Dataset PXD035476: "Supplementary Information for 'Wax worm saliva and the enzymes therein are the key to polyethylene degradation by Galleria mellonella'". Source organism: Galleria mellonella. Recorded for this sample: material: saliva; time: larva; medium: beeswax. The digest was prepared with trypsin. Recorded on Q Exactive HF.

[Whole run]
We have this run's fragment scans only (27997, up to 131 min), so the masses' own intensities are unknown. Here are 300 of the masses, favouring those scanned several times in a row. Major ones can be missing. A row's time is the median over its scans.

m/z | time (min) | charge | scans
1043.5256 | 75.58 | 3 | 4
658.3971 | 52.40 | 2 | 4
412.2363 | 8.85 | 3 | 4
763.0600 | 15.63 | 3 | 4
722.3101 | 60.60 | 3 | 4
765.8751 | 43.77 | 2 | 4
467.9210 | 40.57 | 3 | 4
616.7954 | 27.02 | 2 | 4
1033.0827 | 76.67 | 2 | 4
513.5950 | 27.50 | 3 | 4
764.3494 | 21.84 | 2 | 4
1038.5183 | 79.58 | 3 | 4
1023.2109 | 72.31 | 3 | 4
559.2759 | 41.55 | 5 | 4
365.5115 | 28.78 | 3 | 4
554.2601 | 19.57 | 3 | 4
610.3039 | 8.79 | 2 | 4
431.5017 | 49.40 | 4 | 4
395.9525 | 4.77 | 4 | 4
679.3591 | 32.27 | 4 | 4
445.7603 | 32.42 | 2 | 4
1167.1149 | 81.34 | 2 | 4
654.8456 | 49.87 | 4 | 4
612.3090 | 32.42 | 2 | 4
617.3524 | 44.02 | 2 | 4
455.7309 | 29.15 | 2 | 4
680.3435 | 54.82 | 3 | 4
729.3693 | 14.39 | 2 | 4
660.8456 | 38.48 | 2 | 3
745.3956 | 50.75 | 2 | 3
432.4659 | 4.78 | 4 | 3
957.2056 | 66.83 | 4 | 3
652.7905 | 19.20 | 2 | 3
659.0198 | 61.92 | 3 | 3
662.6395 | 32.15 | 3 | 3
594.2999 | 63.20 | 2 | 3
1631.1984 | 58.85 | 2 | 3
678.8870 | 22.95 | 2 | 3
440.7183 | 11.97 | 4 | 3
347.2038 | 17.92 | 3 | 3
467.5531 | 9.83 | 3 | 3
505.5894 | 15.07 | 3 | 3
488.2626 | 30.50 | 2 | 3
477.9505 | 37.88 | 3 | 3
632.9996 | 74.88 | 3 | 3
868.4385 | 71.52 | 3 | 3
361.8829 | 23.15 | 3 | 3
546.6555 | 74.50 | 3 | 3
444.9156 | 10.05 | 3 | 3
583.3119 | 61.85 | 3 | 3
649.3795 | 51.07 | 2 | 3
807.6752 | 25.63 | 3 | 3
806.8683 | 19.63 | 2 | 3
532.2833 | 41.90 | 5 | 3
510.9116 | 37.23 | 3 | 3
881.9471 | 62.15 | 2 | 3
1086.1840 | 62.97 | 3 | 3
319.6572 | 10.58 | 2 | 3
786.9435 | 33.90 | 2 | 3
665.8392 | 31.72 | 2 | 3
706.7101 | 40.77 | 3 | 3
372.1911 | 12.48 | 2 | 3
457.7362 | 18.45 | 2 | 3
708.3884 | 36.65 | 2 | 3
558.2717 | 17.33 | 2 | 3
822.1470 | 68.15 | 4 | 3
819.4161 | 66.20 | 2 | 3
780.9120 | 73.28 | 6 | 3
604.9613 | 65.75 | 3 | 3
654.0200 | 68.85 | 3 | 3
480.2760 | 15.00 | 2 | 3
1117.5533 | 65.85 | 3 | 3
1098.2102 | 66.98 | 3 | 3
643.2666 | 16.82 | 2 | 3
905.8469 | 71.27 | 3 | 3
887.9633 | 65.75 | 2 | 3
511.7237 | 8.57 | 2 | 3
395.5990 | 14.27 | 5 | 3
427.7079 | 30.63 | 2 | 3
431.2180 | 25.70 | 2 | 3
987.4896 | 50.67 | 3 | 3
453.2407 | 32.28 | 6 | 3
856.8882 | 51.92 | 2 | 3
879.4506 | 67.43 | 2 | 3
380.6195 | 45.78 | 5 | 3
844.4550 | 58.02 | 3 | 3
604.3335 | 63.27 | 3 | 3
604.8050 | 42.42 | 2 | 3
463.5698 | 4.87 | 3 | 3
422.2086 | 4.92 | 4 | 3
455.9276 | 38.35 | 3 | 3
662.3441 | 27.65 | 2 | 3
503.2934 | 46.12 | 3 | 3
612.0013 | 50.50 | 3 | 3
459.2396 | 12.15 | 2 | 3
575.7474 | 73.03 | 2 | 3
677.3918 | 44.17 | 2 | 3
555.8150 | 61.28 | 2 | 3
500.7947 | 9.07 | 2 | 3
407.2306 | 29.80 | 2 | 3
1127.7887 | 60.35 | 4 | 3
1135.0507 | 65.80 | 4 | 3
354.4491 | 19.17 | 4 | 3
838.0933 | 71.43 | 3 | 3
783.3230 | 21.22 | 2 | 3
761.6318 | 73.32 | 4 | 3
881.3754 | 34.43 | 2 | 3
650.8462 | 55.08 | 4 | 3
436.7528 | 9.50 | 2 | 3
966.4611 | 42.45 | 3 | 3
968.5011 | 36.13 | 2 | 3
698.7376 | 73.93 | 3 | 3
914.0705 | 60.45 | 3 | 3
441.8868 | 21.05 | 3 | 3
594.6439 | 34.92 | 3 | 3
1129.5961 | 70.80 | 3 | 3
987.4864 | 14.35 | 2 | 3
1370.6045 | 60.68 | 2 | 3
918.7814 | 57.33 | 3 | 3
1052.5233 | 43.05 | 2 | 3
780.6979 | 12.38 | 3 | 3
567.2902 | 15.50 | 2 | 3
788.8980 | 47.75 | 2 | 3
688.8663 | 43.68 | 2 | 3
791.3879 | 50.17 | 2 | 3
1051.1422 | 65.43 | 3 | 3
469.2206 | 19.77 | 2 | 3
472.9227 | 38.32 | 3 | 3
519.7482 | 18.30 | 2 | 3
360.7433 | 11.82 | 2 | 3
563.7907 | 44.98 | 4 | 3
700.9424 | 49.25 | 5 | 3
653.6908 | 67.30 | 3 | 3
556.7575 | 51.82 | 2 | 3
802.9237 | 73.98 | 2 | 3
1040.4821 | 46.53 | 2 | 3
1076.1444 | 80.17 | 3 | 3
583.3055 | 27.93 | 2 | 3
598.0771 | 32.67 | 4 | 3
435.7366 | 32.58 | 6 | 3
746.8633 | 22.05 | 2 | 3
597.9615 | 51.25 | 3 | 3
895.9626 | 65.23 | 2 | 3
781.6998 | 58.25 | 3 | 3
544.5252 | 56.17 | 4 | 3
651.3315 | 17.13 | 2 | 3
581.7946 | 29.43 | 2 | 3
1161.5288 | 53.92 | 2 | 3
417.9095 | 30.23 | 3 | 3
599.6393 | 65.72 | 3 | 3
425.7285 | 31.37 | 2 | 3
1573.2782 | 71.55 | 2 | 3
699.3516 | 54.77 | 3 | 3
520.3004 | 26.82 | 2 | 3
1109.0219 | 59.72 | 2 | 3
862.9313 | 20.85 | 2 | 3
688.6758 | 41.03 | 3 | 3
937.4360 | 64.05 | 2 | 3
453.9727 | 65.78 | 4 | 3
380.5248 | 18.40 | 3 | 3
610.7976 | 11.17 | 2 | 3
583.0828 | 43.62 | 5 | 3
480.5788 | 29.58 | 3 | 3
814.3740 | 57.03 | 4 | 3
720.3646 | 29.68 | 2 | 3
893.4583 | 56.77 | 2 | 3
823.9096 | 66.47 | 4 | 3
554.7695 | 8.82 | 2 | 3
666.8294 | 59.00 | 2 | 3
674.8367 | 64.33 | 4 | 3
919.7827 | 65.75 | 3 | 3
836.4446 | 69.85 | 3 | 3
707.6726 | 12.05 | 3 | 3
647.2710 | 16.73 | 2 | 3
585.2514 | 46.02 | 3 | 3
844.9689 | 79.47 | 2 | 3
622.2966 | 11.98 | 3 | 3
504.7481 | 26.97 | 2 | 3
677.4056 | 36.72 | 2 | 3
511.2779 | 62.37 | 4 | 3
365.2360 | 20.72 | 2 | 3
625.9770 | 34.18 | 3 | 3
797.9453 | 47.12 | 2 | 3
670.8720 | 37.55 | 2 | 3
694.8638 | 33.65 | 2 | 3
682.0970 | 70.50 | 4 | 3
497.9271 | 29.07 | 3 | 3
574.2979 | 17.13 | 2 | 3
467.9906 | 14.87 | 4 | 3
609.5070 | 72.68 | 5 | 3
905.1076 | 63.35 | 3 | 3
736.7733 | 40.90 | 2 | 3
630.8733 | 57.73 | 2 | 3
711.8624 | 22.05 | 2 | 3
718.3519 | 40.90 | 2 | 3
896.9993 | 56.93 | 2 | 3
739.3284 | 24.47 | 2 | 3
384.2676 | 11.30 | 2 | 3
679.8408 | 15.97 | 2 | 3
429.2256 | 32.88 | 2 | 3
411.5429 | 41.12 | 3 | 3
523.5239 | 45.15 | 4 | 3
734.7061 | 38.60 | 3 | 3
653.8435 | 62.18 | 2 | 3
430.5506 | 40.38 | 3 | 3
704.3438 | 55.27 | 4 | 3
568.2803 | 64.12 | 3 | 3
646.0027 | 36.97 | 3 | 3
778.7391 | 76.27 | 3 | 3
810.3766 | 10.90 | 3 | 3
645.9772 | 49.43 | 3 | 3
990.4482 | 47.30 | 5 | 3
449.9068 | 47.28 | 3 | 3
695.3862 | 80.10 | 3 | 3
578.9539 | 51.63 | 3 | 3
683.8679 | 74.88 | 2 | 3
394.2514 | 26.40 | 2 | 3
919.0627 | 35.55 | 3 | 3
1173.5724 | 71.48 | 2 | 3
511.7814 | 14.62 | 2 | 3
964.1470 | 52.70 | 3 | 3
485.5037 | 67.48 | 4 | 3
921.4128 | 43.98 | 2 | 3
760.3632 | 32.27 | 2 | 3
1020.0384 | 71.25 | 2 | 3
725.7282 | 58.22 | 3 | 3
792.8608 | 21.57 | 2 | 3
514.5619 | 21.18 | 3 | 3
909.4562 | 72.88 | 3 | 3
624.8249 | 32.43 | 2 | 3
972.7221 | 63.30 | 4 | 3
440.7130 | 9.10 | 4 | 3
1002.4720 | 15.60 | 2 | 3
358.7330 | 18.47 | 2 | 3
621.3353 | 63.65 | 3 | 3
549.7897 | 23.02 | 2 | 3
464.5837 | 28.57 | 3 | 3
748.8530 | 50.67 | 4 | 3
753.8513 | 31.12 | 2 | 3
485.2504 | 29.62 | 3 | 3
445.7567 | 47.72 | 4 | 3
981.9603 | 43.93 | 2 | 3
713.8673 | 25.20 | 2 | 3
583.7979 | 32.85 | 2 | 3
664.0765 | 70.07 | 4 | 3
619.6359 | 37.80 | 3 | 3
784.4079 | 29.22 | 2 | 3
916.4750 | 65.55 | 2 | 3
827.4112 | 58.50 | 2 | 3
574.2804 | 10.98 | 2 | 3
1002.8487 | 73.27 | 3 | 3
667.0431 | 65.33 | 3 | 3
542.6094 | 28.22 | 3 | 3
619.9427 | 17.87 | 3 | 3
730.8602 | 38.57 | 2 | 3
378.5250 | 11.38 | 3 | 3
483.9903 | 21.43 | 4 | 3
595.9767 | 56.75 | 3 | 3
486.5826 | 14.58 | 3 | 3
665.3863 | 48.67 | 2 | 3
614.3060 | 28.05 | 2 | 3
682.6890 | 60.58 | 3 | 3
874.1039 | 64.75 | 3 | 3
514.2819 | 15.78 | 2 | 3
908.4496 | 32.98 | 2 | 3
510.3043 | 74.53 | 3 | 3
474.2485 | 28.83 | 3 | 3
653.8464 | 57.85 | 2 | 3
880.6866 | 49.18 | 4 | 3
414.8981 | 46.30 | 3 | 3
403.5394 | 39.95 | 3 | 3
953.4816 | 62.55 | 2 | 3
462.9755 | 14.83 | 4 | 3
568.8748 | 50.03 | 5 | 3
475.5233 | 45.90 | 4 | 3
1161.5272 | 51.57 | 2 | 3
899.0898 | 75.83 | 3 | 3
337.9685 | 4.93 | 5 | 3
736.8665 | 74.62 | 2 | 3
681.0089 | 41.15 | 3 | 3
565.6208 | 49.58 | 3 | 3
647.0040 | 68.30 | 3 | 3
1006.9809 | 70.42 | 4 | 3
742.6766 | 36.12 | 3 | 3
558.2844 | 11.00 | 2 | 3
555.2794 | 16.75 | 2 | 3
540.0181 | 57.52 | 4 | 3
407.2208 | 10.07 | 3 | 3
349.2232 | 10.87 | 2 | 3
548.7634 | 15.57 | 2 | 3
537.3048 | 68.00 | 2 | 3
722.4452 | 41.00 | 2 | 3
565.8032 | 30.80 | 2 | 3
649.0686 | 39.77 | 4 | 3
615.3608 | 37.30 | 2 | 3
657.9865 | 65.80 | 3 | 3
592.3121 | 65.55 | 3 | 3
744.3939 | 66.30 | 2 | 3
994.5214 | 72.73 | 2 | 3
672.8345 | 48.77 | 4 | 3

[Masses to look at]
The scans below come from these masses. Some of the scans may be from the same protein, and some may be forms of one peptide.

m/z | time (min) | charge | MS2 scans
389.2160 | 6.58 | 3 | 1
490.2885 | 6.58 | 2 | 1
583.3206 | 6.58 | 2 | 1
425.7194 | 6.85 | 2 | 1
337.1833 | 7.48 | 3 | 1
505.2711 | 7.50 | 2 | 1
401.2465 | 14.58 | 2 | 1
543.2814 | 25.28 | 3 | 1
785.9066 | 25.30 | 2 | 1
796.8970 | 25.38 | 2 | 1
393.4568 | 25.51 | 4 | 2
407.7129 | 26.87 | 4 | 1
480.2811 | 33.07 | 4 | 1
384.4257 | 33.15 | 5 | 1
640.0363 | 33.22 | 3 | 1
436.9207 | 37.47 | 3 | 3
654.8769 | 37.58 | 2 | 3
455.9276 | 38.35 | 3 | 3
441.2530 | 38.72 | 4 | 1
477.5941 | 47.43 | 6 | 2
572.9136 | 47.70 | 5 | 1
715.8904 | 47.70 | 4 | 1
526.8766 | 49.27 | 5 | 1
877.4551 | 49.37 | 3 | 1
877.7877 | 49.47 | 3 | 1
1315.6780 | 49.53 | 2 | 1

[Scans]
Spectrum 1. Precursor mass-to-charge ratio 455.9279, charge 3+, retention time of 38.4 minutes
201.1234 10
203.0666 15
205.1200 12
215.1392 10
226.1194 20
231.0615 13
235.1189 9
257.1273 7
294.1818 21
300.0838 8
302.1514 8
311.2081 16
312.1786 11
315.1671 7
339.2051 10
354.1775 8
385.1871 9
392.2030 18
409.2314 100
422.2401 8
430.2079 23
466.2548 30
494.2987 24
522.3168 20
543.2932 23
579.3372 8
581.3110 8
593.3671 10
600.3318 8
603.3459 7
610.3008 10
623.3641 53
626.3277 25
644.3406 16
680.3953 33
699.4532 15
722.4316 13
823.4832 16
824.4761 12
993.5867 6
Sequences that fit:
#1 [+57.0215]-FPAGITVTLPHR: 0.75
Fragment annotation: y3 409.2314 | y5 623.3641 | b6-H2O 626.3277 | b4 430.2079 | b5 543.2932 | int. PAG 226.1194 | y4 522.3168 | y3-NH3 392.2030 | y7 823.4832 | b6 644.3406 | y6 722.4316 | y3 2+ 205.1200 | y2 312.1786 | int. PAGI 339.2051 | int. IT 215.1392 | int. TV 201.1234 | int. PH 235.1189 | b2 302.1514 | y9 993.5867

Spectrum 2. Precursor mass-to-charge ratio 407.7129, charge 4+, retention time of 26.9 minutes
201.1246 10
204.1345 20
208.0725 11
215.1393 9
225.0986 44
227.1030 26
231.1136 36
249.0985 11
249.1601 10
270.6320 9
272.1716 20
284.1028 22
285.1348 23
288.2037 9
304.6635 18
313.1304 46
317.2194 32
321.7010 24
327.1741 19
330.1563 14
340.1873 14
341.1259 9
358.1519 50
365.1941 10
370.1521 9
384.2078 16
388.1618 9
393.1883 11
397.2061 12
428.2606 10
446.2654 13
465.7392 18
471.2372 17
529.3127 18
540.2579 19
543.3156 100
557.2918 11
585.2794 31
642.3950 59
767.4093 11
Sequences that fit:
#1 YH[+57.0215]LNIYSHPELGK: 0.50
#2 [+57.0215]-YHLNIYSHPELGK: 0.25
Too few site-determining ions to place the modification firmly.
Fragment annotation (best match): y5 543.3156 | b2 358.1519 | y3 317.2194 | b4 585.2794 | y2 204.1345 | y8 2+ 465.7392 | b3 471.2372 | y7 2+ 384.2078 | int. PEL 340.1873 | a2 330.1563 | y4 446.2654 | y7 767.4093 | int. YSH-H2O 370.1521 | int. YSH 388.1618

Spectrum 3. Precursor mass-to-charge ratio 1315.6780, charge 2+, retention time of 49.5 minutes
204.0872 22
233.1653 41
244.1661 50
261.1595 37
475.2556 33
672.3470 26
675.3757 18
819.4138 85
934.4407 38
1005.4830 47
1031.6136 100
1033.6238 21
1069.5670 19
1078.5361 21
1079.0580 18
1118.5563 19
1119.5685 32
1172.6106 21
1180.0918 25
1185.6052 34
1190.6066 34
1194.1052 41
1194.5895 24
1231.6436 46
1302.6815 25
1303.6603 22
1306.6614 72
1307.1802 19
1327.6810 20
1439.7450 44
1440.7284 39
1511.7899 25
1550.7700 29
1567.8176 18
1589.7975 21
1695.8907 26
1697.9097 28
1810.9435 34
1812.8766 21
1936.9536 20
Sequences that fit:
#1 FLVDVTGSDKQHALIADFGFSHPK isolated at M+1: 0.99
Fragment annotation: b8 819.4138 | precursor-NH3 2+ 1306.6614 | y2 244.1661 | y9 1005.4830 | y11 1231.6436 | y13 1439.7450 | a2 233.1653 | b9 934.4407 | b2 261.1595 | b17 1810.9435 | b11 1190.6066 | b4 475.2556 | y10 M+1 1119.5685 | y14-NH3 1550.7700 | y6 672.3470 | b16 1695.8907 | y12 1302.6815 | b14 1511.7899 | b11-H2O 1172.6106 | b12 1327.6810 | y18-H2O 1936.9536 | y10 1118.5563 | b6 675.3757 | y14 1567.8176

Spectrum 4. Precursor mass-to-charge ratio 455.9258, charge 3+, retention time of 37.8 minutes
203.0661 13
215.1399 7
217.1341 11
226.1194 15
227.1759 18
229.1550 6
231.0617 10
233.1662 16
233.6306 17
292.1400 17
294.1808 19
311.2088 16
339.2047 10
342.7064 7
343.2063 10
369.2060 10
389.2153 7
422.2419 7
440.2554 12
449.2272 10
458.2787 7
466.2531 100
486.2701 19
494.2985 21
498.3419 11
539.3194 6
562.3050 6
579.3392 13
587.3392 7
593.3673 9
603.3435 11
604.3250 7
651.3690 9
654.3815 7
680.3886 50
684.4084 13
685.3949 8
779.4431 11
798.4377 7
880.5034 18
Sequences that fit:
#1 FPAGITVTLPH[+57.0215]R: 0.75
Fragment annotation: y3 466.2531 | y5 680.3886 | b5 486.2701 | y7 880.5034 | y3 2+ 233.6306 | int. PH[+57.0215] 292.1400 | int. PAG 226.1194 | y4 579.3392 | int. PAGIT 440.2554 | y6 779.4431 | a2 217.1341 | y3-NH3 449.2272 | int. PAGI 339.2047 | y2 369.2060 | int. IT 215.1399 | a5 458.2787 | int. PAGITV 539.3194 | y4-NH3 562.3050

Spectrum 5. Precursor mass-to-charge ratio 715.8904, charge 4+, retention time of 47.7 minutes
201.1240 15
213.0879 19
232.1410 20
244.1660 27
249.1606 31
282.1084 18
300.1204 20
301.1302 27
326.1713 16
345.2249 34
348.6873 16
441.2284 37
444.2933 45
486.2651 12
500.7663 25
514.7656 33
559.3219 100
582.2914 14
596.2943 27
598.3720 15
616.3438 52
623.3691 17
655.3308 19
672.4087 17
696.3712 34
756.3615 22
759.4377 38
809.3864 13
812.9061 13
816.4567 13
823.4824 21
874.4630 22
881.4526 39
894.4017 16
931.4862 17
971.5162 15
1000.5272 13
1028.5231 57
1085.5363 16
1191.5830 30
Sequences that fit:
#1 YHLNIYSHPELGKFPAGITVTLPHR: 0.60
Fragment annotation: b2 301.1302 | y7 823.4824 | y5 623.3691 | y22 3+ 816.4567

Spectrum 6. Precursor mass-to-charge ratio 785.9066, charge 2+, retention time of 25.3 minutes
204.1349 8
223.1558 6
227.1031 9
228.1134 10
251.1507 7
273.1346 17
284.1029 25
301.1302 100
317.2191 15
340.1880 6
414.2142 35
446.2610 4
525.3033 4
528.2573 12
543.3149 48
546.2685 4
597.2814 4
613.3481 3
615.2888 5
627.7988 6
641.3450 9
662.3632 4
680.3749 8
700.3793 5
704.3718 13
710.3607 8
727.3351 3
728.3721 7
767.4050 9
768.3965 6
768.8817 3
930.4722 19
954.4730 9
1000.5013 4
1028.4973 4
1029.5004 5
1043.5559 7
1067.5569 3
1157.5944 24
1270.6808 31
Sequences that fit:
#1 YHLNIYSHPELGK: 0.99
Fragment annotation: b2 301.1302 | y5 543.3149 | b3 414.2142 | y11 1270.6808 | y10 1157.5944 | y8 930.4722 | a2 273.1346 | y3 317.2191 | y12 2+ 704.3718 | b4 528.2573 | b5 641.3450 | y7 767.4050 | int. PE 227.1031 | y6 680.3749 | y2 204.1349 | y9 1043.5559 | int. HL 251.1507 | int. PEL 340.1880 | int. HL-CO 223.1558 | b10 2+ 627.7988 | b8 M+1 1029.5004 | y4 446.2610 | a8 1000.5013 | b8 1028.4973 | y5-H2O 525.3033 | y6-H2O 662.3632 | a5 613.3481

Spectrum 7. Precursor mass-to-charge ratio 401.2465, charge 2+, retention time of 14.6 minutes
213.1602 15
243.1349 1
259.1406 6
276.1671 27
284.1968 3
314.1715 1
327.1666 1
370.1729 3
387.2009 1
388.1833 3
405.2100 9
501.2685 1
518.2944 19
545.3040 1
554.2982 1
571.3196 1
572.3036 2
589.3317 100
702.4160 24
Sequences that fit:
#1 VLALETR: 0.99
Fragment annotation: y5 589.3317 | y2 276.1671 | y6 702.4160 | y4 518.2944 | b2 213.1602 | y3 405.2100 | y2-NH3 259.1406 | b3 284.1968 | y3-NH3 388.1833 | y5-NH3 572.3036 | int. ALE 314.1715 | y4-NH3 501.2685 | y5-H2O 571.3196 | y3-H2O 387.2009 | int. LE 243.1349

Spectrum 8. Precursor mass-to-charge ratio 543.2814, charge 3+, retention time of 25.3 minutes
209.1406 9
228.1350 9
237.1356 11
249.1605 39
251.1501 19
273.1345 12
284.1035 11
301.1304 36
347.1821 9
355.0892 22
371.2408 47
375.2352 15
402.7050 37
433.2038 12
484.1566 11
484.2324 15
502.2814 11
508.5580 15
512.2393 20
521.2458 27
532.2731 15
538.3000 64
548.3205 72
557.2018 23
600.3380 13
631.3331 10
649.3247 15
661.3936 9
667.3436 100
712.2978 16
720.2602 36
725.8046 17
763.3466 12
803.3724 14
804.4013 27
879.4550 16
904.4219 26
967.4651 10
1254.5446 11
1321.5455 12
Sequences that fit:
#1 YHLNIYSHPE[+57.0215]LGK: 0.25
#2 YHLNIYSHPELGK[+57.0215]: 0.10
Too few site-determining ions to place the modification firmly.
Fragment annotation (best match): b6 2+ 402.7050 | b2 301.1304 | b6 804.4013 | y5 600.3380 | a2 273.1345

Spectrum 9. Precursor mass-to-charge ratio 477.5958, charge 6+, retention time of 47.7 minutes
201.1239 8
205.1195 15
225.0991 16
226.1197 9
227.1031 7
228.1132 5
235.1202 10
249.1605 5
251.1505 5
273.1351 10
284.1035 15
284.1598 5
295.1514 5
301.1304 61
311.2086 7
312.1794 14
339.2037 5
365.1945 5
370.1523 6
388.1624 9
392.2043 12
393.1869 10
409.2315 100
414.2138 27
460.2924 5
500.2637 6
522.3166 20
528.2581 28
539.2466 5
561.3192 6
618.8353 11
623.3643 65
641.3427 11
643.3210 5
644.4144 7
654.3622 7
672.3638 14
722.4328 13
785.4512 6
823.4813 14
Compared with scan 6, this peptide measures about 1289.73 Da heavier. The peaks in common include scan 6's b2, b3, b4 and b5.
Sequences that fit:
#1 YHLNIYSHPELGKFPAGITVTLPHR: 0.90
Fragment annotation: y3 409.2315 | y5 623.3643 | b2 301.1304 | b4 528.2581 | b3 414.2138 | y4 522.3166 | int. SH 225.0991 | y3 2+ 205.1195 | y7 823.4813 | y2 312.1794 | y6 722.4328 | y3-NH3 392.2043 | b5 641.3427 | int. HP 235.1202 | a2 273.1351 | int. PAG 226.1197 | int. YSH 388.1624 | int. TV 201.1239 | int. PE 227.1031 | a4 500.2637 | int. YSH-H2O 370.1523 | int. HLN 365.1945 | y2-NH3 295.1514 | int. PAGI 339.2037 | int. HL 251.1505

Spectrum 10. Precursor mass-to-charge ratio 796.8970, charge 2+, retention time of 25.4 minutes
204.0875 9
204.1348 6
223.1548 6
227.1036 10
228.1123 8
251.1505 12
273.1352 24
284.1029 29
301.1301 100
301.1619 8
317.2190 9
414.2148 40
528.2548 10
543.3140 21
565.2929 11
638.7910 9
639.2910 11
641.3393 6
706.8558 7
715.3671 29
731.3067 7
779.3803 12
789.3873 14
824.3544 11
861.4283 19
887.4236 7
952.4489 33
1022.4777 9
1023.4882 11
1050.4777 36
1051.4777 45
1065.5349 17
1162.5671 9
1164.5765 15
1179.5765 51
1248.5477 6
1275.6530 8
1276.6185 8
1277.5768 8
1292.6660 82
Compared with scan 6, this peptide measures about 21.98 Da heavier. Shared peaks include that scan's b2, b3, b4, b5, y2 and y3. Moved by the same mass, divided by the ion's charge: that scan's b10 2+ to 638.7910, y5 to 565.2929, y7 to 789.3873, y8 to 952.4489, y9 to 1065.5349.
Sequences that fit:
#1 YHLNIYSHPELGK plus a sodium ion in place of a proton (+21.982 Da), site not determined: 0.90
Fragment annotation: b2 301.1301 | y11 1292.6660 | y10 1179.5765 | b3 414.2148 | y8 952.4489 | y12 2+ 715.3671 | a2 273.1352 | y9 1065.5349 | y7 789.3873 | int. HL 251.1505 | y5 565.2929 | b10 2+ M+1 639.2910 | b4 528.2548 | b10 2+ 638.7910 | y3 317.2190 | y12-NH3 2+ 706.8558 | y2 204.1348 | int. HL-CO 223.1548 | b5 641.3393

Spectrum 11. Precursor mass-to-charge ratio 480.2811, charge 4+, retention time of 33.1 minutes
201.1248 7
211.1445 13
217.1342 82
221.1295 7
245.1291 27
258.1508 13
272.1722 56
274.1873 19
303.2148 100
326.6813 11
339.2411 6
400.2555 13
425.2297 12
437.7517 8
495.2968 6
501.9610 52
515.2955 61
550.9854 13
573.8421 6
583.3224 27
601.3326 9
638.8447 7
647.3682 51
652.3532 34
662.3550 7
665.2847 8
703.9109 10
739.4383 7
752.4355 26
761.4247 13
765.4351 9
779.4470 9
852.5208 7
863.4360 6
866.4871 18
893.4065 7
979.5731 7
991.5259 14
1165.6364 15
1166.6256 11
Sequences that fit:
#1 GLPFPIKGEITIHPDKR: 0.99
Fragment annotation: y2 303.2148 | int. PF-CO 217.1342 | y4 515.2955 | y13 3+ 501.9610 | y11 2+ 647.3682 | y5 652.3532 | int. PF 245.1291 | y10 2+ 583.3224 | y13 2+ 752.4355 | y7 866.4871 | y10 1165.6364 | y14 3+ 550.9854 | int. LP 211.1445 | y4 2+ 258.1508 | y7-NH3 2+ 425.2297 | y5 2+ 326.6813 | y12 2+ 703.9109 | y6 765.4351 | y15 4+ 437.7517 | y8 979.5731 | int. PIK 339.2411

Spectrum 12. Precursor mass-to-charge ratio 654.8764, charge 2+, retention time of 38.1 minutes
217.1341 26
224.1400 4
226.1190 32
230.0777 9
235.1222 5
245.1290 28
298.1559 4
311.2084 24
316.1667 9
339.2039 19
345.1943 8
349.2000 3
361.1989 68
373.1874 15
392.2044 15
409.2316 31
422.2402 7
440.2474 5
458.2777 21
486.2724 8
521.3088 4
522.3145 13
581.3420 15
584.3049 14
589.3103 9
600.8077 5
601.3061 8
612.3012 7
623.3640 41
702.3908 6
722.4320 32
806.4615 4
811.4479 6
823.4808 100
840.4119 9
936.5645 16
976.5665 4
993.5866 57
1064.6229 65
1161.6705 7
Relative to scan 9, this peptide measures about 1551.79 Da lighter. Shared peaks include scan 9's y3, y4, y5, y6 and y7.
Sequences that fit:
#1 FPAGITVTLPHR: 0.99
Fragment annotation: y7 823.4808 | y10 1064.6229 | y9 993.5866 | y5 623.3640 | int. PAG 226.1190 | y6 722.4320 | y3 409.2316 | b2 245.1290 | a2 217.1341 | a5 458.2777 | int. PAGI 339.2039 | y8 936.5645 | y3-NH3 392.2044 | y11 2+ 581.3420 | b4 373.1874 | y4 522.3145 | b3 316.1667 | a4 345.1943 | b5 486.2724 | y11 1161.6705 | b3-H2O 298.1559 | y9-NH3 976.5665 | y7-NH3 806.4615

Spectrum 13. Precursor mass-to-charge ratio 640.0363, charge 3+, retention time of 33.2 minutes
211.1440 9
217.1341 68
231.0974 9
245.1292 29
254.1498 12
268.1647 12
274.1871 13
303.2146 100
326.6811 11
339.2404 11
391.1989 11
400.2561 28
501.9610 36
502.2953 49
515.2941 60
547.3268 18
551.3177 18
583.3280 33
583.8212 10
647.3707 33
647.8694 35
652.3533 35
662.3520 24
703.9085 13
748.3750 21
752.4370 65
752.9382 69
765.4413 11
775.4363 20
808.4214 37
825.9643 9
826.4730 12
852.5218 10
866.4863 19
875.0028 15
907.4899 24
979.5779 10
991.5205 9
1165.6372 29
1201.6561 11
Same neutral mass as scan 11, at another charge and at about the same time. The peaks in common include that scan's y6, y7, y8, y10, y10 2+, y11 2+, y12 2+ and y13 2+.
Sequences that fit:
#1 GLPFPIKGEITIHPDKR: 0.99
Fragment annotation: y2 303.2146 | y13 2+ M+1 752.9382 | int. PF-CO 217.1341 | y13 2+ 752.4370 | y4 515.2941 | y11 2+ M+1 647.8694 | y5 652.3533 | y11 2+ 647.3707 | y10 2+ 583.3280 | y10 1165.6372 | int. PF 245.1292 | y7 866.4863 | y12 2+ 703.9085 | y14 2+ M+1 826.4730 | b3 268.1647 | y6 765.4413 | int. PIK 339.2404 | y5 2+ 326.6811 | y8 979.5779 | y14 2+ 825.9643 | int. LP 211.1440

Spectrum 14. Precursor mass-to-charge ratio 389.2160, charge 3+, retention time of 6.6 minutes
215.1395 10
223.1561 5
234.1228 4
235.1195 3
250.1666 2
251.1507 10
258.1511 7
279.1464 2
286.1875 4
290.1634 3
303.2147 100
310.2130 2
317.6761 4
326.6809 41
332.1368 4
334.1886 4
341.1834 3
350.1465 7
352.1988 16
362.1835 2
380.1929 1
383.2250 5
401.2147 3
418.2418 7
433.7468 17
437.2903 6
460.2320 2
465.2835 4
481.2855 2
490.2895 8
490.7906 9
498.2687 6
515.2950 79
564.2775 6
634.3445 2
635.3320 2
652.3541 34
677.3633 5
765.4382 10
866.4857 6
Compared with scan 13, the neutral mass is about 752.46 Da lighter. Shared peaks include scan 13's y2, y4, y5, y5 2+, y6 and y7.
Sequences that fit:
#1 GEITIHPDKR: 0.99
Fragment annotation: y2 303.2147 | y4 515.2950 | y5 2+ 326.6809 | y5 652.3541 | y7 2+ 433.7468 | int. TIH 352.1988 | y6 765.4382 | int. IH 251.1507 | int. IT 215.1395 | y8 2+ M+1 490.7906 | y8 2+ 490.2895 | y4 2+ 258.1511 | int. HPD 350.1465 | y3 418.2418 | y4-NH3 498.2687 | y7 866.4857 | int. IH-CO 223.1561 | y6 2+ 383.2250 | int. TIH-H2O 334.1886 | int. ITIH 465.2835 | y2-NH3 286.1875 | y5-H2O 2+ 317.6761 | int. HP 235.1195 | y3-NH3 401.2147 | int. PDK 341.1834 | y5-H2O 634.3445 | y5-NH3 635.3320 | y8-H2O 2+ 481.2855

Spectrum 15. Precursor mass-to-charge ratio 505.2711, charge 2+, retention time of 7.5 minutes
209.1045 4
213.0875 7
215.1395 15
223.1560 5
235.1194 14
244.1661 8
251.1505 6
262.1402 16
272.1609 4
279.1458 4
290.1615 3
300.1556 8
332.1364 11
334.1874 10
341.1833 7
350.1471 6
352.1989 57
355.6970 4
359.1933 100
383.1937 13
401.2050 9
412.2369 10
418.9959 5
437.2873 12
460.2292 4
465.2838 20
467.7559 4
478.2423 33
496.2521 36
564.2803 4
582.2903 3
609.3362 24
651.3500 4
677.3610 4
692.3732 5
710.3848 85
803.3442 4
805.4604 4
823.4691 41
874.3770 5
Relative to scan 14, this peptide measures about 156.10 Da lighter. Shifted by that mass: scan 14's y3 to 262.1402 (y2 here), y4 to 359.1933 (y3 here), y5 to 496.2521 (y4 here), y6 to 609.3362 (y5 here), y7 to 710.3848 (y6 here).
Sequences that fit:
#1 GEITIHPDK: 0.99
Fragment annotation: y3 359.1933 | y6 710.3848 | int. TIH 352.1989 | y7 823.4691 | y4 496.2521 | y4-H2O 478.2423 | y5 609.3362 | int. ITIH 465.2838 | y2 262.1402 | int. IT 215.1395 | int. HP 235.1194 | b4-H2O 383.1937 | int. TIH-H2O 334.1874 | y7 2+ 412.2369 | b4 401.2050 | b3 300.1556 | y3-H2O 341.1833 | int. PD 213.0875 | int. HPD 350.1471 | int. IH 251.1505 | y6-H2O 692.3732 | int. IH-CO 223.1560 | b6 651.3500 | y8-H2O 2+ 467.7559 | y6 2+ 355.6970 | y7-H2O 805.4604 | a3 272.1609

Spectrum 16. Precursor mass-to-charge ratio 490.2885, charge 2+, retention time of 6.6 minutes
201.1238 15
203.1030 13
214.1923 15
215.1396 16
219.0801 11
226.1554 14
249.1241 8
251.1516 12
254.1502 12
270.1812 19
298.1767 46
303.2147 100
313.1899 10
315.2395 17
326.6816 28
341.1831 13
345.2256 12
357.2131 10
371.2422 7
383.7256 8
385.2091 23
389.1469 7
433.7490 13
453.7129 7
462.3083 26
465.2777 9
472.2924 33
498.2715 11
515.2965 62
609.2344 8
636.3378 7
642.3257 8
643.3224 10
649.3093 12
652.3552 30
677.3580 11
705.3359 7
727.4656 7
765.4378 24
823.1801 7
Against scan 14, the neutral mass is about 186.06 Da lighter. Recurring here: that scan's y2, y4, y5, y5 2+, y6 and y7 2+.
Sequences that fit:
#1 ITIHPDKR: 0.99
Fragment annotation: y2 303.2147 | y4 515.2965 | y5 652.3552 | y5 2+ 326.6816 | y6 765.4378 | b2 215.1396 | int. PDK 341.1831 | y7 2+ 433.7490 | int. IH 251.1516 | y4-NH3 498.2715 | b6 677.3580 | b4 465.2777

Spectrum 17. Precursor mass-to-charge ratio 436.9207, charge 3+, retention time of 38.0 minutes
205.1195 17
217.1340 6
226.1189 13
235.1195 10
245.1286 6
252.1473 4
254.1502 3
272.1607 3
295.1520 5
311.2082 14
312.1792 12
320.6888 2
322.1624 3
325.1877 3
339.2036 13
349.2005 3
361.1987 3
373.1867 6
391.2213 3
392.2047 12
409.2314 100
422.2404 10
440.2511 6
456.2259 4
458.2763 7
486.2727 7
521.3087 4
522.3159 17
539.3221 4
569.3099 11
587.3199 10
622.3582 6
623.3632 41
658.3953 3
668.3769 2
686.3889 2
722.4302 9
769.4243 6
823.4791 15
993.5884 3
Same neutral mass as scan 12, in a different charge state and at about the same time. Shared peaks include that scan's b4, b5, y3, y4, y5, y6, y7 and y9.
Sequences that fit:
#1 FPAGITVTLPHR: 0.99
Fragment annotation: y3 409.2314 | y5 623.3632 | y4 522.3159 | y3 2+ 205.1195 | y7 823.4791 | int. PAGI 339.2036 | int. PAG 226.1189 | y2 312.1792 | y3-NH3 392.2047 | b6-H2O 569.3099 | int. PH 235.1195 | b6 587.3199 | y6 722.4302 | a5 458.2763 | b5 486.2727 | int. PAGIT 440.2511 | b8-H2O 769.4243 | a2 217.1340 | b4 373.1867 | b2 245.1286 | y2-NH3 295.1520 | int. PAGITV 539.3221 | y3-H2O 391.2213 | y9 993.5884 | int. GIT 272.1607 | a7 658.3953 | int. GIT-H2O 254.1502 | b7-H2O 668.3769 | b7 686.3889

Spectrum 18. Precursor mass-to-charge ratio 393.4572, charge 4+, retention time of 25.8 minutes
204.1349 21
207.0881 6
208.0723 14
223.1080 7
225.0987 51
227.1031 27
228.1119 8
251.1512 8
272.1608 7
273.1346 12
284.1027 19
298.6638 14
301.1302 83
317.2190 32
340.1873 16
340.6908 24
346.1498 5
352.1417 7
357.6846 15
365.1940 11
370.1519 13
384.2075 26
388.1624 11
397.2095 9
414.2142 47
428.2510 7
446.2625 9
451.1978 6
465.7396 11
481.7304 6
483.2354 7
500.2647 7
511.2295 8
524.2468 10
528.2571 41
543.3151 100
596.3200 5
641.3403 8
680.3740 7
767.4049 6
Same neutral mass as scan 6, in a different charge state and at about the same time. Recurring here: scan 6's b4, b5, y2, y3, y4, y5, y6 and y7.
Sequences that fit:
#1 YHLNIYSHPELGK: 0.99
Fragment annotation: y5 543.3151 | b2 301.1302 | int. SH 225.0987 | b3 414.2142 | b4 528.2571 | y3 317.2190 | int. PE 227.1031 | y7 2+ 384.2075 | y6 2+ 340.6908 | y2 204.1349 | int. PEL 340.1873 | int. YSH-H2O 370.1519 | a2 273.1346 | y8 2+ 465.7396 | int. YSH 388.1624 | int. HLN 365.1940 | y4 446.2625 | int. PELG 397.2095 | b4-NH3 511.2295 | int. HL 251.1512 | b5 641.3403 | y6 680.3740 | y5 2+ 272.1608 | a4 500.2647 | y4-H2O 428.2510 | y7 767.4049 | int. SHPE 451.1978 | int. SH-H2O 207.0881

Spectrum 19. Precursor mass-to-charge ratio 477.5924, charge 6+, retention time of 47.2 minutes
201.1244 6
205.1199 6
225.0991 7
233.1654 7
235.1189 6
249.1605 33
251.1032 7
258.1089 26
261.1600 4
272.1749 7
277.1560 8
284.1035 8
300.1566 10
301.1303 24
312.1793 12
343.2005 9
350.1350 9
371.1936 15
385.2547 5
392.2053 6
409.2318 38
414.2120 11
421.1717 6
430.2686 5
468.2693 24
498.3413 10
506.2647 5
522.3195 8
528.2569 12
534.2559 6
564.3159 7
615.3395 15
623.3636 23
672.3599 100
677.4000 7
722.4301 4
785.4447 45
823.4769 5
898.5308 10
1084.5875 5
The same precursor as scan 9. The peaks in common include scan 9's b4, y2, y3, y3 2+, y4, y5, y6 and y7.
Sequences that fit:
#1 YHLNIYSHPELGKFPAGITVTLPHR: 0.90
Fragment annotation: y3 409.2318 | b2 301.1303 | y5 623.3636 | y2 312.1793 | b4 528.2569 | b3 414.2120 | int. ELG 300.1566 | int. AGIT 343.2005 | y4 522.3195 | y3 2+ 205.1199 | y3-NH3 392.2053 | y7 823.4769 | y6 722.4301

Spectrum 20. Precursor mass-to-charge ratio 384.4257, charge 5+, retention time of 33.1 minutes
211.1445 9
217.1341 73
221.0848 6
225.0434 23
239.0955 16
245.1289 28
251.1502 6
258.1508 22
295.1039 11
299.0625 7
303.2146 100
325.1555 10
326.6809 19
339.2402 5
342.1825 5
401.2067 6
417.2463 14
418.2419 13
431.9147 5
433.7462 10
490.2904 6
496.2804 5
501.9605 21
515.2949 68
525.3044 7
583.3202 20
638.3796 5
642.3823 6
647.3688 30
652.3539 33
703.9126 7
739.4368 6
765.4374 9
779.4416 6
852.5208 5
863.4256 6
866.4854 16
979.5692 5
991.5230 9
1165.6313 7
The same neutral mass as scan 11, at another charge and at about the same time. Shared peaks include that scan's y6, y7, y8, y10, y10 2+, y11 2+, y12 2+ and y13 3+.
Sequences that fit:
#1 GLPFPIKGEITIHPDKR: 0.99
Fragment annotation: y2 303.2146 | int. PF-CO 217.1341 | y4 515.2949 | y5 652.3539 | y11 2+ 647.3688 | int. PF 245.1289 | y4 2+ 258.1508 | y13 3+ 501.9605 | y10 2+ 583.3202 | y5 2+ 326.6809 | y7 866.4854 | y3 418.2419 | y7 2+ 433.7462 | y6 765.4374 | int. LP 211.1445 | y10 1165.6313 | int. PIKGE 525.3044 | y12 2+ 703.9126 | int. GEIT 401.2067 | y8 2+ 490.2904 | int. IH 251.1502 | int. PFP 342.1825 | y11 3+ 431.9147 | y8 979.5692 | int. PIK 339.2402

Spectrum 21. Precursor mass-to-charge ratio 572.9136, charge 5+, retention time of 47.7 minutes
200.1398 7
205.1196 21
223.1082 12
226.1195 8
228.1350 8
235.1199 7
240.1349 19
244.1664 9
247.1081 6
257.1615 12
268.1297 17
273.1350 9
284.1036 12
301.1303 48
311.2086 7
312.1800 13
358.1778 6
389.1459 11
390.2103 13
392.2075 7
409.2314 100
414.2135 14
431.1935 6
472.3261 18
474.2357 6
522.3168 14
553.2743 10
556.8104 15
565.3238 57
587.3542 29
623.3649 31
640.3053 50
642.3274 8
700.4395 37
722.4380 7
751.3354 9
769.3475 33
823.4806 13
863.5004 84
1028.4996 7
The same neutral mass as scan 9, at another charge and at about the same time. Shared peaks include that scan's b3, y2, y3, y3 2+, y4, y5, y6 and y7.
Sequences that fit:
#1 YHLNIYSHPELGKFPAGITVTLPHR: 0.90
Fragment annotation: y3 409.2314 | b2 301.1303 | y5 623.3649 | y3 2+ 205.1196 | y4 522.3168 | b3 414.2135 | y2 312.1800 | y7 823.4806 | a2 273.1350 | b17 3+ 642.3274 | int. PAG 226.1195 | y3-NH3 392.2075 | y6 722.4380 | b8 1028.4996

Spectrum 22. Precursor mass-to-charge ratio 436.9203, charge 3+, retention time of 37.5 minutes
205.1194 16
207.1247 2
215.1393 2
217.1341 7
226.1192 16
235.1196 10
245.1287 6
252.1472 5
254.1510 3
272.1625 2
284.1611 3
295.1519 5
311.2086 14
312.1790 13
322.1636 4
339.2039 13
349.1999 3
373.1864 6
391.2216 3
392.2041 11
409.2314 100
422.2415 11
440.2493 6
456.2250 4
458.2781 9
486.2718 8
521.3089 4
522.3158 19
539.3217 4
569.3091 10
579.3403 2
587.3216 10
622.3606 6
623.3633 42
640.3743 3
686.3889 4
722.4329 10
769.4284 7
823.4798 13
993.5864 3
The same neutral mass as scan 12, at another charge. Recurring here: that scan's b4, b5, y3, y4, y5, y6, y7 and y9.
Sequences that fit:
#1 FPAGITVTLPHR: 0.99
Fragment annotation: y3 409.2314 | y5 623.3633 | y4 522.3158 | int. PAG 226.1192 | y3 2+ 205.1194 | y2 312.1790 | int. PAGI 339.2039 | y7 823.4798 | y3-NH3 392.2041 | y6 722.4329 | int. PH 235.1196 | b6-H2O 569.3091 | b6 587.3216 | a5 458.2781 | b5 486.2718 | a2 217.1341 | b8-H2O 769.4284 | b2 245.1287 | b4 373.1864 | int. PAGIT 440.2493 | y2-NH3 295.1519 | b7 686.3889 | int. PAGITV 539.3217 | y3-H2O 391.2216 | y9 993.5864 | int. GIT-H2O 254.1510 | int. IT 215.1393 | int. GIT 272.1625 | int. PH-CO 207.1247

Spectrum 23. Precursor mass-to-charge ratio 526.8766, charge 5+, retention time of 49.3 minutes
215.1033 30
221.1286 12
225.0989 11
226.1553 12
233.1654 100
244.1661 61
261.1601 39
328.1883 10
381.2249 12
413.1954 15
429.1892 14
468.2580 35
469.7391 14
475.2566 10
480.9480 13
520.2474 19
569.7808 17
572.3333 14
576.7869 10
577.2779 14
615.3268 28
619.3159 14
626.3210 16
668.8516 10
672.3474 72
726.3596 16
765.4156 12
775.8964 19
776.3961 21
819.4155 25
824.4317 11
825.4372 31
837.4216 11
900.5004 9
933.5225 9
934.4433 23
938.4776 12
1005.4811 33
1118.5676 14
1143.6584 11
Sequences that fit:
#1 FLVDVTGSDKQHALIADFGFSHPK isolated at M+1: 0.90
Fragment annotation: a2 233.1654 | y6 672.3474 | y2 244.1661 | b2 261.1601 | y4 468.2580 | y9 1005.4811 | int. VD 215.1033 | y5 615.3268 | y14-NH3 2+ M+1 776.3961 | y14-NH3 2+ 775.8964 | int. GFSH 429.1892 | y10 1118.5676 | y2-H2O 226.1553 | y3 381.2249 | int. SH 225.0989 | int. LVD 328.1883 | b4 475.2566

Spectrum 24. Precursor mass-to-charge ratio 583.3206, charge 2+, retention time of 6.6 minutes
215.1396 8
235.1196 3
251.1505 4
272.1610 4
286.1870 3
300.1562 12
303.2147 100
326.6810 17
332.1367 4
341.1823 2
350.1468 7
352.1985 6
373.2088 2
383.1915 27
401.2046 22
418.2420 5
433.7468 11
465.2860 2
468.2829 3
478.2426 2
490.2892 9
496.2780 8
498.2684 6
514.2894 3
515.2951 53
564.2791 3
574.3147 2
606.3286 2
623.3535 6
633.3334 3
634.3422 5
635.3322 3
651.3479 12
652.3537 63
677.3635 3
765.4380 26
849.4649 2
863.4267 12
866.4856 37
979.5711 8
Same neutral mass as scan 14, at another charge and at about the same time. The peaks in common include that scan's y3, y4, y5, y5 2+, y6, y7, y7 2+ and y8 2+.
Sequences that fit:
#1 GEITIHPDKR: 0.99
Fragment annotation: y2 303.2147 | y5 652.3537 | y4 515.2951 | y7 866.4856 | b4-H2O 383.1915 | y6 765.4380 | b4 401.2046 | y5 2+ 326.6810 | b8 863.4267 | b6 651.3479 | b3 300.1562 | y7 2+ 433.7468 | y8 2+ 490.2892 | int. IT 215.1396 | y8 979.5711 | b5-H2O 496.2780 | int. HPD 350.1468 | a6 623.3535 | y4-NH3 498.2684 | int. TIH 352.1985 | y3 418.2420 | y5-H2O 634.3422 | int. IH 251.1505 | a3 272.1610 | y5-NH3 635.3322 | y2-NH3 286.1870 | b6-H2O 633.3334 | int. HP 235.1196 | b5 514.2894 | y7-NH3 849.4649 | int. ITIH 465.2860 | int. PDK 341.1823 | a4 373.2088 | int. HPDK 478.2426 | precursor-H2O 2+ 574.3147

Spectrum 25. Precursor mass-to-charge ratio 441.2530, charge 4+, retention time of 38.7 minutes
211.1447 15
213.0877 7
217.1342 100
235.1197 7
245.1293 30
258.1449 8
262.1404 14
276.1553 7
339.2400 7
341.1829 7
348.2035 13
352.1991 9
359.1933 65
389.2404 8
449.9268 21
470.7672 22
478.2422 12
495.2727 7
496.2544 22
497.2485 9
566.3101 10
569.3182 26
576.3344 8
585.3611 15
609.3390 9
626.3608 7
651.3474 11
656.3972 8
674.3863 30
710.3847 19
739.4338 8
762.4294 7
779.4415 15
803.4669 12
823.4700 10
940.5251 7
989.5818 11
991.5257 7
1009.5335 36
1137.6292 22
Relative to scan 13, the neutral mass is about 156.10 Da lighter. Shifted by that mass: that scan's y4 to 359.1933 (y3 here), y5 to 496.2544 (y4 here), y6 to 609.3390 (y5 here), y7 to 710.3847 (y6 here), y8 to 823.4700 (y7 here).
Sequences that fit:
#1 GLPFPIKGEITIHPDK: 0.99
Fragment annotation: int. PF-CO 217.1342 | y3 359.1933 | y9 1009.5335 | y12 2+ 674.3863 | int. PF 245.1293 | y10 2+ 569.3182 | y10 1137.6292 | y4 496.2544 | y12 3+ 449.9268 | y6 710.3847 | int. LP 211.1447 | y2 262.1404 | int. IHP 348.2035 | y4-H2O 478.2422 | y7 823.4700 | int. TIH 352.1991 | y5 609.3390 | y9-H2O 991.5257 | y3-H2O 341.1829 | int. PIK 339.2400 | int. PD 213.0877 | int. HP 235.1197
Further peaks fit a co-eluting peptide: GLPIHFAPVIEK, 3+, precursor 440.93. Ions: y2 276.1553 | y3 389.2404 | y5 585.3611 | y6 656.3972 | y7 803.4669 | y8 940.5251

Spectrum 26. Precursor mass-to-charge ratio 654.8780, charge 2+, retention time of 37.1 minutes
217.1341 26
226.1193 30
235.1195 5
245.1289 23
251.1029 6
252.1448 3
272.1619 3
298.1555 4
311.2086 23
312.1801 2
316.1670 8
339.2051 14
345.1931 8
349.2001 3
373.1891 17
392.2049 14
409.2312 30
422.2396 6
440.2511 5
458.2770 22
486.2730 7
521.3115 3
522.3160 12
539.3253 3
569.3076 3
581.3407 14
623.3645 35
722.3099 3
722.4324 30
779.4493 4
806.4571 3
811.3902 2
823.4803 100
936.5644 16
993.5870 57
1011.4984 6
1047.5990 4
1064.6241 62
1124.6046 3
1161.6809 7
Same neutral mass as scan 17, at another charge. Recurring here: scan 17's b5, y2, y3, y4, y5, y6, y7 and y9.
Sequences that fit:
#1 FPAGITVTLPHR: 0.99
Fragment annotation: y7 823.4803 | y10 1064.6241 | y9 993.5870 | y5 623.3645 | int. PAG 226.1193 | y3 409.2312 | y6 722.4324 | a2 217.1341 | b2 245.1289 | a5 458.2770 | b4 373.1891 | y8 936.5644 | y3-NH3 392.2049 | y11 2+ 581.3407 | int. PAGI 339.2051 | y4 522.3160 | b3 316.1670 | a4 345.1931 | b5 486.2730 | y11 1161.6809 | int. PAGIT 440.2511 | int. PH 235.1195 | b3-H2O 298.1555 | y10-NH3 1047.5990 | y7-NH3 806.4571 | int. GIT 272.1619 | b6-H2O 569.3076 | y2 312.1801

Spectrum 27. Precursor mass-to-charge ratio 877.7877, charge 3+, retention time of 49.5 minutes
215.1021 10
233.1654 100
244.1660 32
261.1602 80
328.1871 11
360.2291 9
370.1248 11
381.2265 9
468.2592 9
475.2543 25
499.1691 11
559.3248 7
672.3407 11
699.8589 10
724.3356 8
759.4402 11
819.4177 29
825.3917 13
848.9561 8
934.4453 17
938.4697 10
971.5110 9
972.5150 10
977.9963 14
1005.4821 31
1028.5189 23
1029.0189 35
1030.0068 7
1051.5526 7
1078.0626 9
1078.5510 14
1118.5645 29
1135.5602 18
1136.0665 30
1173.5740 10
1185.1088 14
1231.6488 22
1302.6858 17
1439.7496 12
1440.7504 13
Sequences that fit:
#1 FLVDVTGSDKQHALIADFGFSHPK isolated at M+2: 0.99
Fragment annotation: a2 233.1654 | b2 261.1602 | y19 2+ M+1 1029.0189 | y2 244.1660 | y9 1005.4821 | y21 2+ M+1 1136.0665 | y10 1118.5645 | b8 819.4177 | b4 475.2543 | y19 2+ 1028.5189 | y11 1231.6488 | y21 2+ 1135.5602 | b9 934.4453 | y12 1302.6858 | y18 2+ 977.9963 | y22 2+ 1185.1088 | y13 M+1 1440.7504 | y13 1439.7496 | y6 672.3407 | int. LVD 328.1871 | int. VD 215.1021 | b13 2+ 699.8589 | b11-NH3 1173.5740 | y3 381.2265 | b3 360.2291 | y20 2+ 1078.0626 | y4 468.2592

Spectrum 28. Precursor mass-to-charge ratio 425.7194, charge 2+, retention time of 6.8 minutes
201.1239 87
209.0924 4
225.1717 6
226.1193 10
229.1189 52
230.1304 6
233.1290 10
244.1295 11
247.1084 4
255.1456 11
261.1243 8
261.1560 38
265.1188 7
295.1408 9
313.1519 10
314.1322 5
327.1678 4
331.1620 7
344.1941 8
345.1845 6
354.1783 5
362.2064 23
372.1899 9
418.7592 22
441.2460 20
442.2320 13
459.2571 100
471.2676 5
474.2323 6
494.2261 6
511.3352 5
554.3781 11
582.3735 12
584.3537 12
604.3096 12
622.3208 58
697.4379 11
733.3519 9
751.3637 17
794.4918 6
Sequences that fit:
#1 VEYPTNK: 0.99
Fragment annotation: y4 459.2571 | a2 201.1239 | y5 622.3208 | b2 229.1189 | y2 261.1560 | y3 362.2064 | y4-H2O 441.2460 | y6 751.3637 | y4-NH3 442.2320 | y5-H2O 604.3096 | y2-NH3 244.1295 | int. PTN 313.1519 | int. YP-CO 233.1290 | int. PTN-H2O 295.1408 | y6-H2O 733.3519 | y3-H2O 344.1941 | int. YP 261.1243 | y4 2+ 230.1304

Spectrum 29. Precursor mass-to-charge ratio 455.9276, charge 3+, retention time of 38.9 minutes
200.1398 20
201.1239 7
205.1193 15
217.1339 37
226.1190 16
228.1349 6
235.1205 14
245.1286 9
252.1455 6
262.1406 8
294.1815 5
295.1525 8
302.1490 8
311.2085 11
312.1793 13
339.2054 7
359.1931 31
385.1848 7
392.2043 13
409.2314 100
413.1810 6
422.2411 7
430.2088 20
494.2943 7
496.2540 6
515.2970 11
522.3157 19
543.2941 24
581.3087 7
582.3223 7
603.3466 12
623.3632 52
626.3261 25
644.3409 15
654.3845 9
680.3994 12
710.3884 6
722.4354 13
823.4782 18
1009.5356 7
Relative to scan 26, this peptide measures about 57.02 Da heavier. The peaks in common include that scan's y2, y3, y4, y5, y6 and y7. Moved by the same mass: scan 26's b2 to 302.1490, b4 to 430.2088, b5 to 543.2941.
Sequences that fit:
#1 [+57.0215]-FPAGITVTLPHR: 0.70
Fragment annotation: y3 409.2314 | y5 623.3632 | b6-H2O 626.3261 | b5 543.2941 | b4 430.2088 | y4 522.3157 | y7 823.4782 | int. PAG 226.1190 | y3 2+ 205.1193 | b6 644.3409 | int. PH 235.1205 | y3-NH3 392.2043 | y2 312.1793 | y6 722.4354 | a5 515.2970 | b2 302.1490 | y2-NH3 295.1525 | int. PAGI 339.2054 | int. TV 201.1239

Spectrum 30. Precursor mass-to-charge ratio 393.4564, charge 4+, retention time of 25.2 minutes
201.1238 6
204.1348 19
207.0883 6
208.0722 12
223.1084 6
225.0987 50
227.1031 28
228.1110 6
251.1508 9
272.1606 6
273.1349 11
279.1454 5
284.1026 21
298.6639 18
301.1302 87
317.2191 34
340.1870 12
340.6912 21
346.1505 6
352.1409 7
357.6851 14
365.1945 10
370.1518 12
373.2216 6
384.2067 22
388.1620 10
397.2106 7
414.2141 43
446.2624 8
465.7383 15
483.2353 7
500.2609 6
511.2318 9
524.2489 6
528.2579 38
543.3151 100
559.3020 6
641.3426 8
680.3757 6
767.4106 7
Same neutral mass as scan 6, in a different charge state and at about the same time. The peaks in common include scan 6's b4, b5, y2, y3, y4, y5, y6 and y7.
Sequences that fit:
#1 YHLNIYSHPELGK: 0.99
Fragment annotation: y5 543.3151 | b2 301.1302 | int. SH 225.0987 | b3 414.2141 | b4 528.2579 | y3 317.2191 | int. PE 227.1031 | y7 2+ 384.2067 | y6 2+ 340.6912 | y2 204.1348 | y8 2+ 465.7383 | int. PEL 340.1870 | int. YSH-H2O 370.1518 | a2 273.1349 | int. HLN 365.1945 | int. YSH 388.1620 | b4-NH3 511.2318 | int. HL 251.1508 | y4 446.2624 | b5 641.3426 | y7 767.4106 | int. PELG 397.2106 | y6 680.3757 | a4 500.2609 | y5 2+ 272.1606 | int. SH-H2O 207.0883

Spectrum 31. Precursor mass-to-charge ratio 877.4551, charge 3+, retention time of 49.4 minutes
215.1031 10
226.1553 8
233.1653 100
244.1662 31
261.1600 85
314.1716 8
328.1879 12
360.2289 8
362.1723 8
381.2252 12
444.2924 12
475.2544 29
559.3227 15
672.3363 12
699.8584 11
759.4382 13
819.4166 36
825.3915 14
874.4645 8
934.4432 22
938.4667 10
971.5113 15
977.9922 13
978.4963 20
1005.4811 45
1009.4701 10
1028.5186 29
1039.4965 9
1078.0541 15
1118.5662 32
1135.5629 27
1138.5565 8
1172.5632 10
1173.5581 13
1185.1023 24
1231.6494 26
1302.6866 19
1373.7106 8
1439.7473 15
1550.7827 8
Sequences that fit:
#1 FLVDVTGSDKQHALIADFGFSHPK isolated at M+1: 0.99
Fragment annotation: a2 233.1653 | b2 261.1600 | y9 1005.4811 | y10 1118.5662 | y2 244.1662 | b4 475.2544 | y19 2+ 1028.5186 | y21 2+ 1135.5629 | y11 1231.6494 | y22 2+ 1185.1023 | y18 2+ M+1 978.4963 | y12 1302.6866 | y13 1439.7473 | y20 2+ 1078.0541 | y18 2+ 977.9922 | y3 381.2252 | int. LVD 328.1879 | b13 2+ 699.8584 | int. VD 215.1031 | b3 360.2289 | int. VDV 314.1716 | y14-NH3 1550.7827 | y2-H2O 226.1553

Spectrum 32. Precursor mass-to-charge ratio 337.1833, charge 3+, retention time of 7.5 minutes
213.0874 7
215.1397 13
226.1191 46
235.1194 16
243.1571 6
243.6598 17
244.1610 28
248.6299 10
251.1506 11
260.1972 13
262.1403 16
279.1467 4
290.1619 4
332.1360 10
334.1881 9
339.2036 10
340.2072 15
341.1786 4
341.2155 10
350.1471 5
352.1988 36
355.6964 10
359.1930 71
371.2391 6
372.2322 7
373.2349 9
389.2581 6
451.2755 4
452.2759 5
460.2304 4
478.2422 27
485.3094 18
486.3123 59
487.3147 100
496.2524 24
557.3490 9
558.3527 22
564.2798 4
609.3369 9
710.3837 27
The same neutral mass as scan 15, at another charge and at about the same time. Recurring here: scan 15's y2, y3, y4, y5, y6 and y6 2+.
Sequences that fit:
#1 GEITIHPDK: 0.99
Fragment annotation: y3 359.1930 | int. TIH 352.1988 | y4-H2O 478.2422 | y6 710.3837 | y4 496.2524 | y2 262.1403 | y4 2+ 248.6299 | y6 2+ 355.6964 | int. TIH-H2O 334.1881 | y5 609.3369 | int. HPD 350.1471 | y3-H2O 341.1786

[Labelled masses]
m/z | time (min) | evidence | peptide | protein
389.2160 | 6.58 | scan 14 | GEITIHPDKR | Apolipophorin isoform X1 (A0A6J1X726)
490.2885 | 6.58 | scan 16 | ITIHPDKR | Apolipophorin isoform X1 (A0A6J1X726)
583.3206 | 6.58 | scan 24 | GEITIHPDKR | Apolipophorin isoform X1 (A0A6J1X726)
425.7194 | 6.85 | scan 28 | VEYPTNK | Apolipophorin isoform X1 (A0A6J1X726)
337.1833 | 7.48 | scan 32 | GEITIHPDK | Apolipophorin isoform X1 (A0A6J1X726)
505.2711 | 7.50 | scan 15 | GEITIHPDK | Apolipophorin isoform X1 (A0A6J1X726)
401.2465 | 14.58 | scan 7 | VLALETR | Apolipophorin isoform X1 (A0A6J1X726)
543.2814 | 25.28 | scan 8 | YHLNIYSHPE[+57.0215]LGK (only a guess) | Apolipophorin isoform X1 (A0A6J1X726), if the peptide is right
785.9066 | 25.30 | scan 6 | YHLNIYSHPELGK | Apolipophorin isoform X1 (A0A6J1X726)
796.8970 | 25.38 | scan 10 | YHLNIYSHPELGK, carrying a sodium ion in place of a proton (+21.982 Da) at an undetermined site | Apolipophorin isoform X1 (A0A6J1X726)
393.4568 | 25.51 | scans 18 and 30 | YHLNIYSHPELGK | Apolipophorin isoform X1 (A0A6J1X726)
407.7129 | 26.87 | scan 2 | YH[+57.0215]LNIYSHPELGK (only a guess) | Apolipophorin isoform X1 (A0A6J1X726), if the peptide is right
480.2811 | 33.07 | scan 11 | GLPFPIKGEITIHPDKR | Apolipophorin isoform X1 (A0A6J1X726)
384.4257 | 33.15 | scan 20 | GLPFPIKGEITIHPDKR | Apolipophorin isoform X1 (A0A6J1X726)
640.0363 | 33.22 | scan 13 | GLPFPIKGEITIHPDKR | Apolipophorin isoform X1 (A0A6J1X726)
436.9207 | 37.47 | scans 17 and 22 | FPAGITVTLPHR | Apolipophorin isoform X1 (A0A6J1X726)
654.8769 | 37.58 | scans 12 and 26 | FPAGITVTLPHR | Apolipophorin isoform X1 (A0A6J1X726)
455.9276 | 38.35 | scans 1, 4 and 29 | [+57.0215]-FPAGITVTLPHR (uncertain) | Apolipophorin isoform X1 (A0A6J1X726), if the peptide is right
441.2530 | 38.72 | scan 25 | GLPFPIKGEITIHPDK | Apolipophorin isoform X1 (A0A6J1X726)
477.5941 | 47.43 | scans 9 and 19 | YHLNIYSHPELGKFPAGITVTLPHR | Apolipophorin isoform X1 (A0A6J1X726)
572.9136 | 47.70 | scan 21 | YHLNIYSHPELGKFPAGITVTLPHR | Apolipophorin isoform X1 (A0A6J1X726)
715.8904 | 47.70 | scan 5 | YHLNIYSHPELGKFPAGITVTLPHR (uncertain) | Apolipophorin isoform X1 (A0A6J1X726), if the peptide is right
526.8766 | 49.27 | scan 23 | FLVDVTGSDKQHALIADFGFSHPK isolated at M+1 | Apolipophorin isoform X1 (A0A6J1X726)
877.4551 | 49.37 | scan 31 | FLVDVTGSDKQHALIADFGFSHPK isolated at M+1 | Apolipophorin isoform X1 (A0A6J1X726)
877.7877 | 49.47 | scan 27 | FLVDVTGSDKQHALIADFGFSHPK isolated at M+2 | Apolipophorin isoform X1 (A0A6J1X726)
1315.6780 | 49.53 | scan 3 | FLVDVTGSDKQHALIADFGFSHPK isolated at M+1 | Apolipophorin isoform X1 (A0A6J1X726)

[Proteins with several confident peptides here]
- Scans 3, 6, 7, 9, 10, 11, 12, 13, 14, 15, 16, 17, 18, 19, 20, 21, 22, 23, 24, 25, 26, 27, 28, 30, 31 and 32: 11 peptides of Apolipophorin isoform X1 (LOC113521068, A0A6J1X726). These scans cover residues 2123-2178 and 2188-2211 of its 3305 residues. Scans 1, 2, 4, 5, 8 and 29 may belong here too.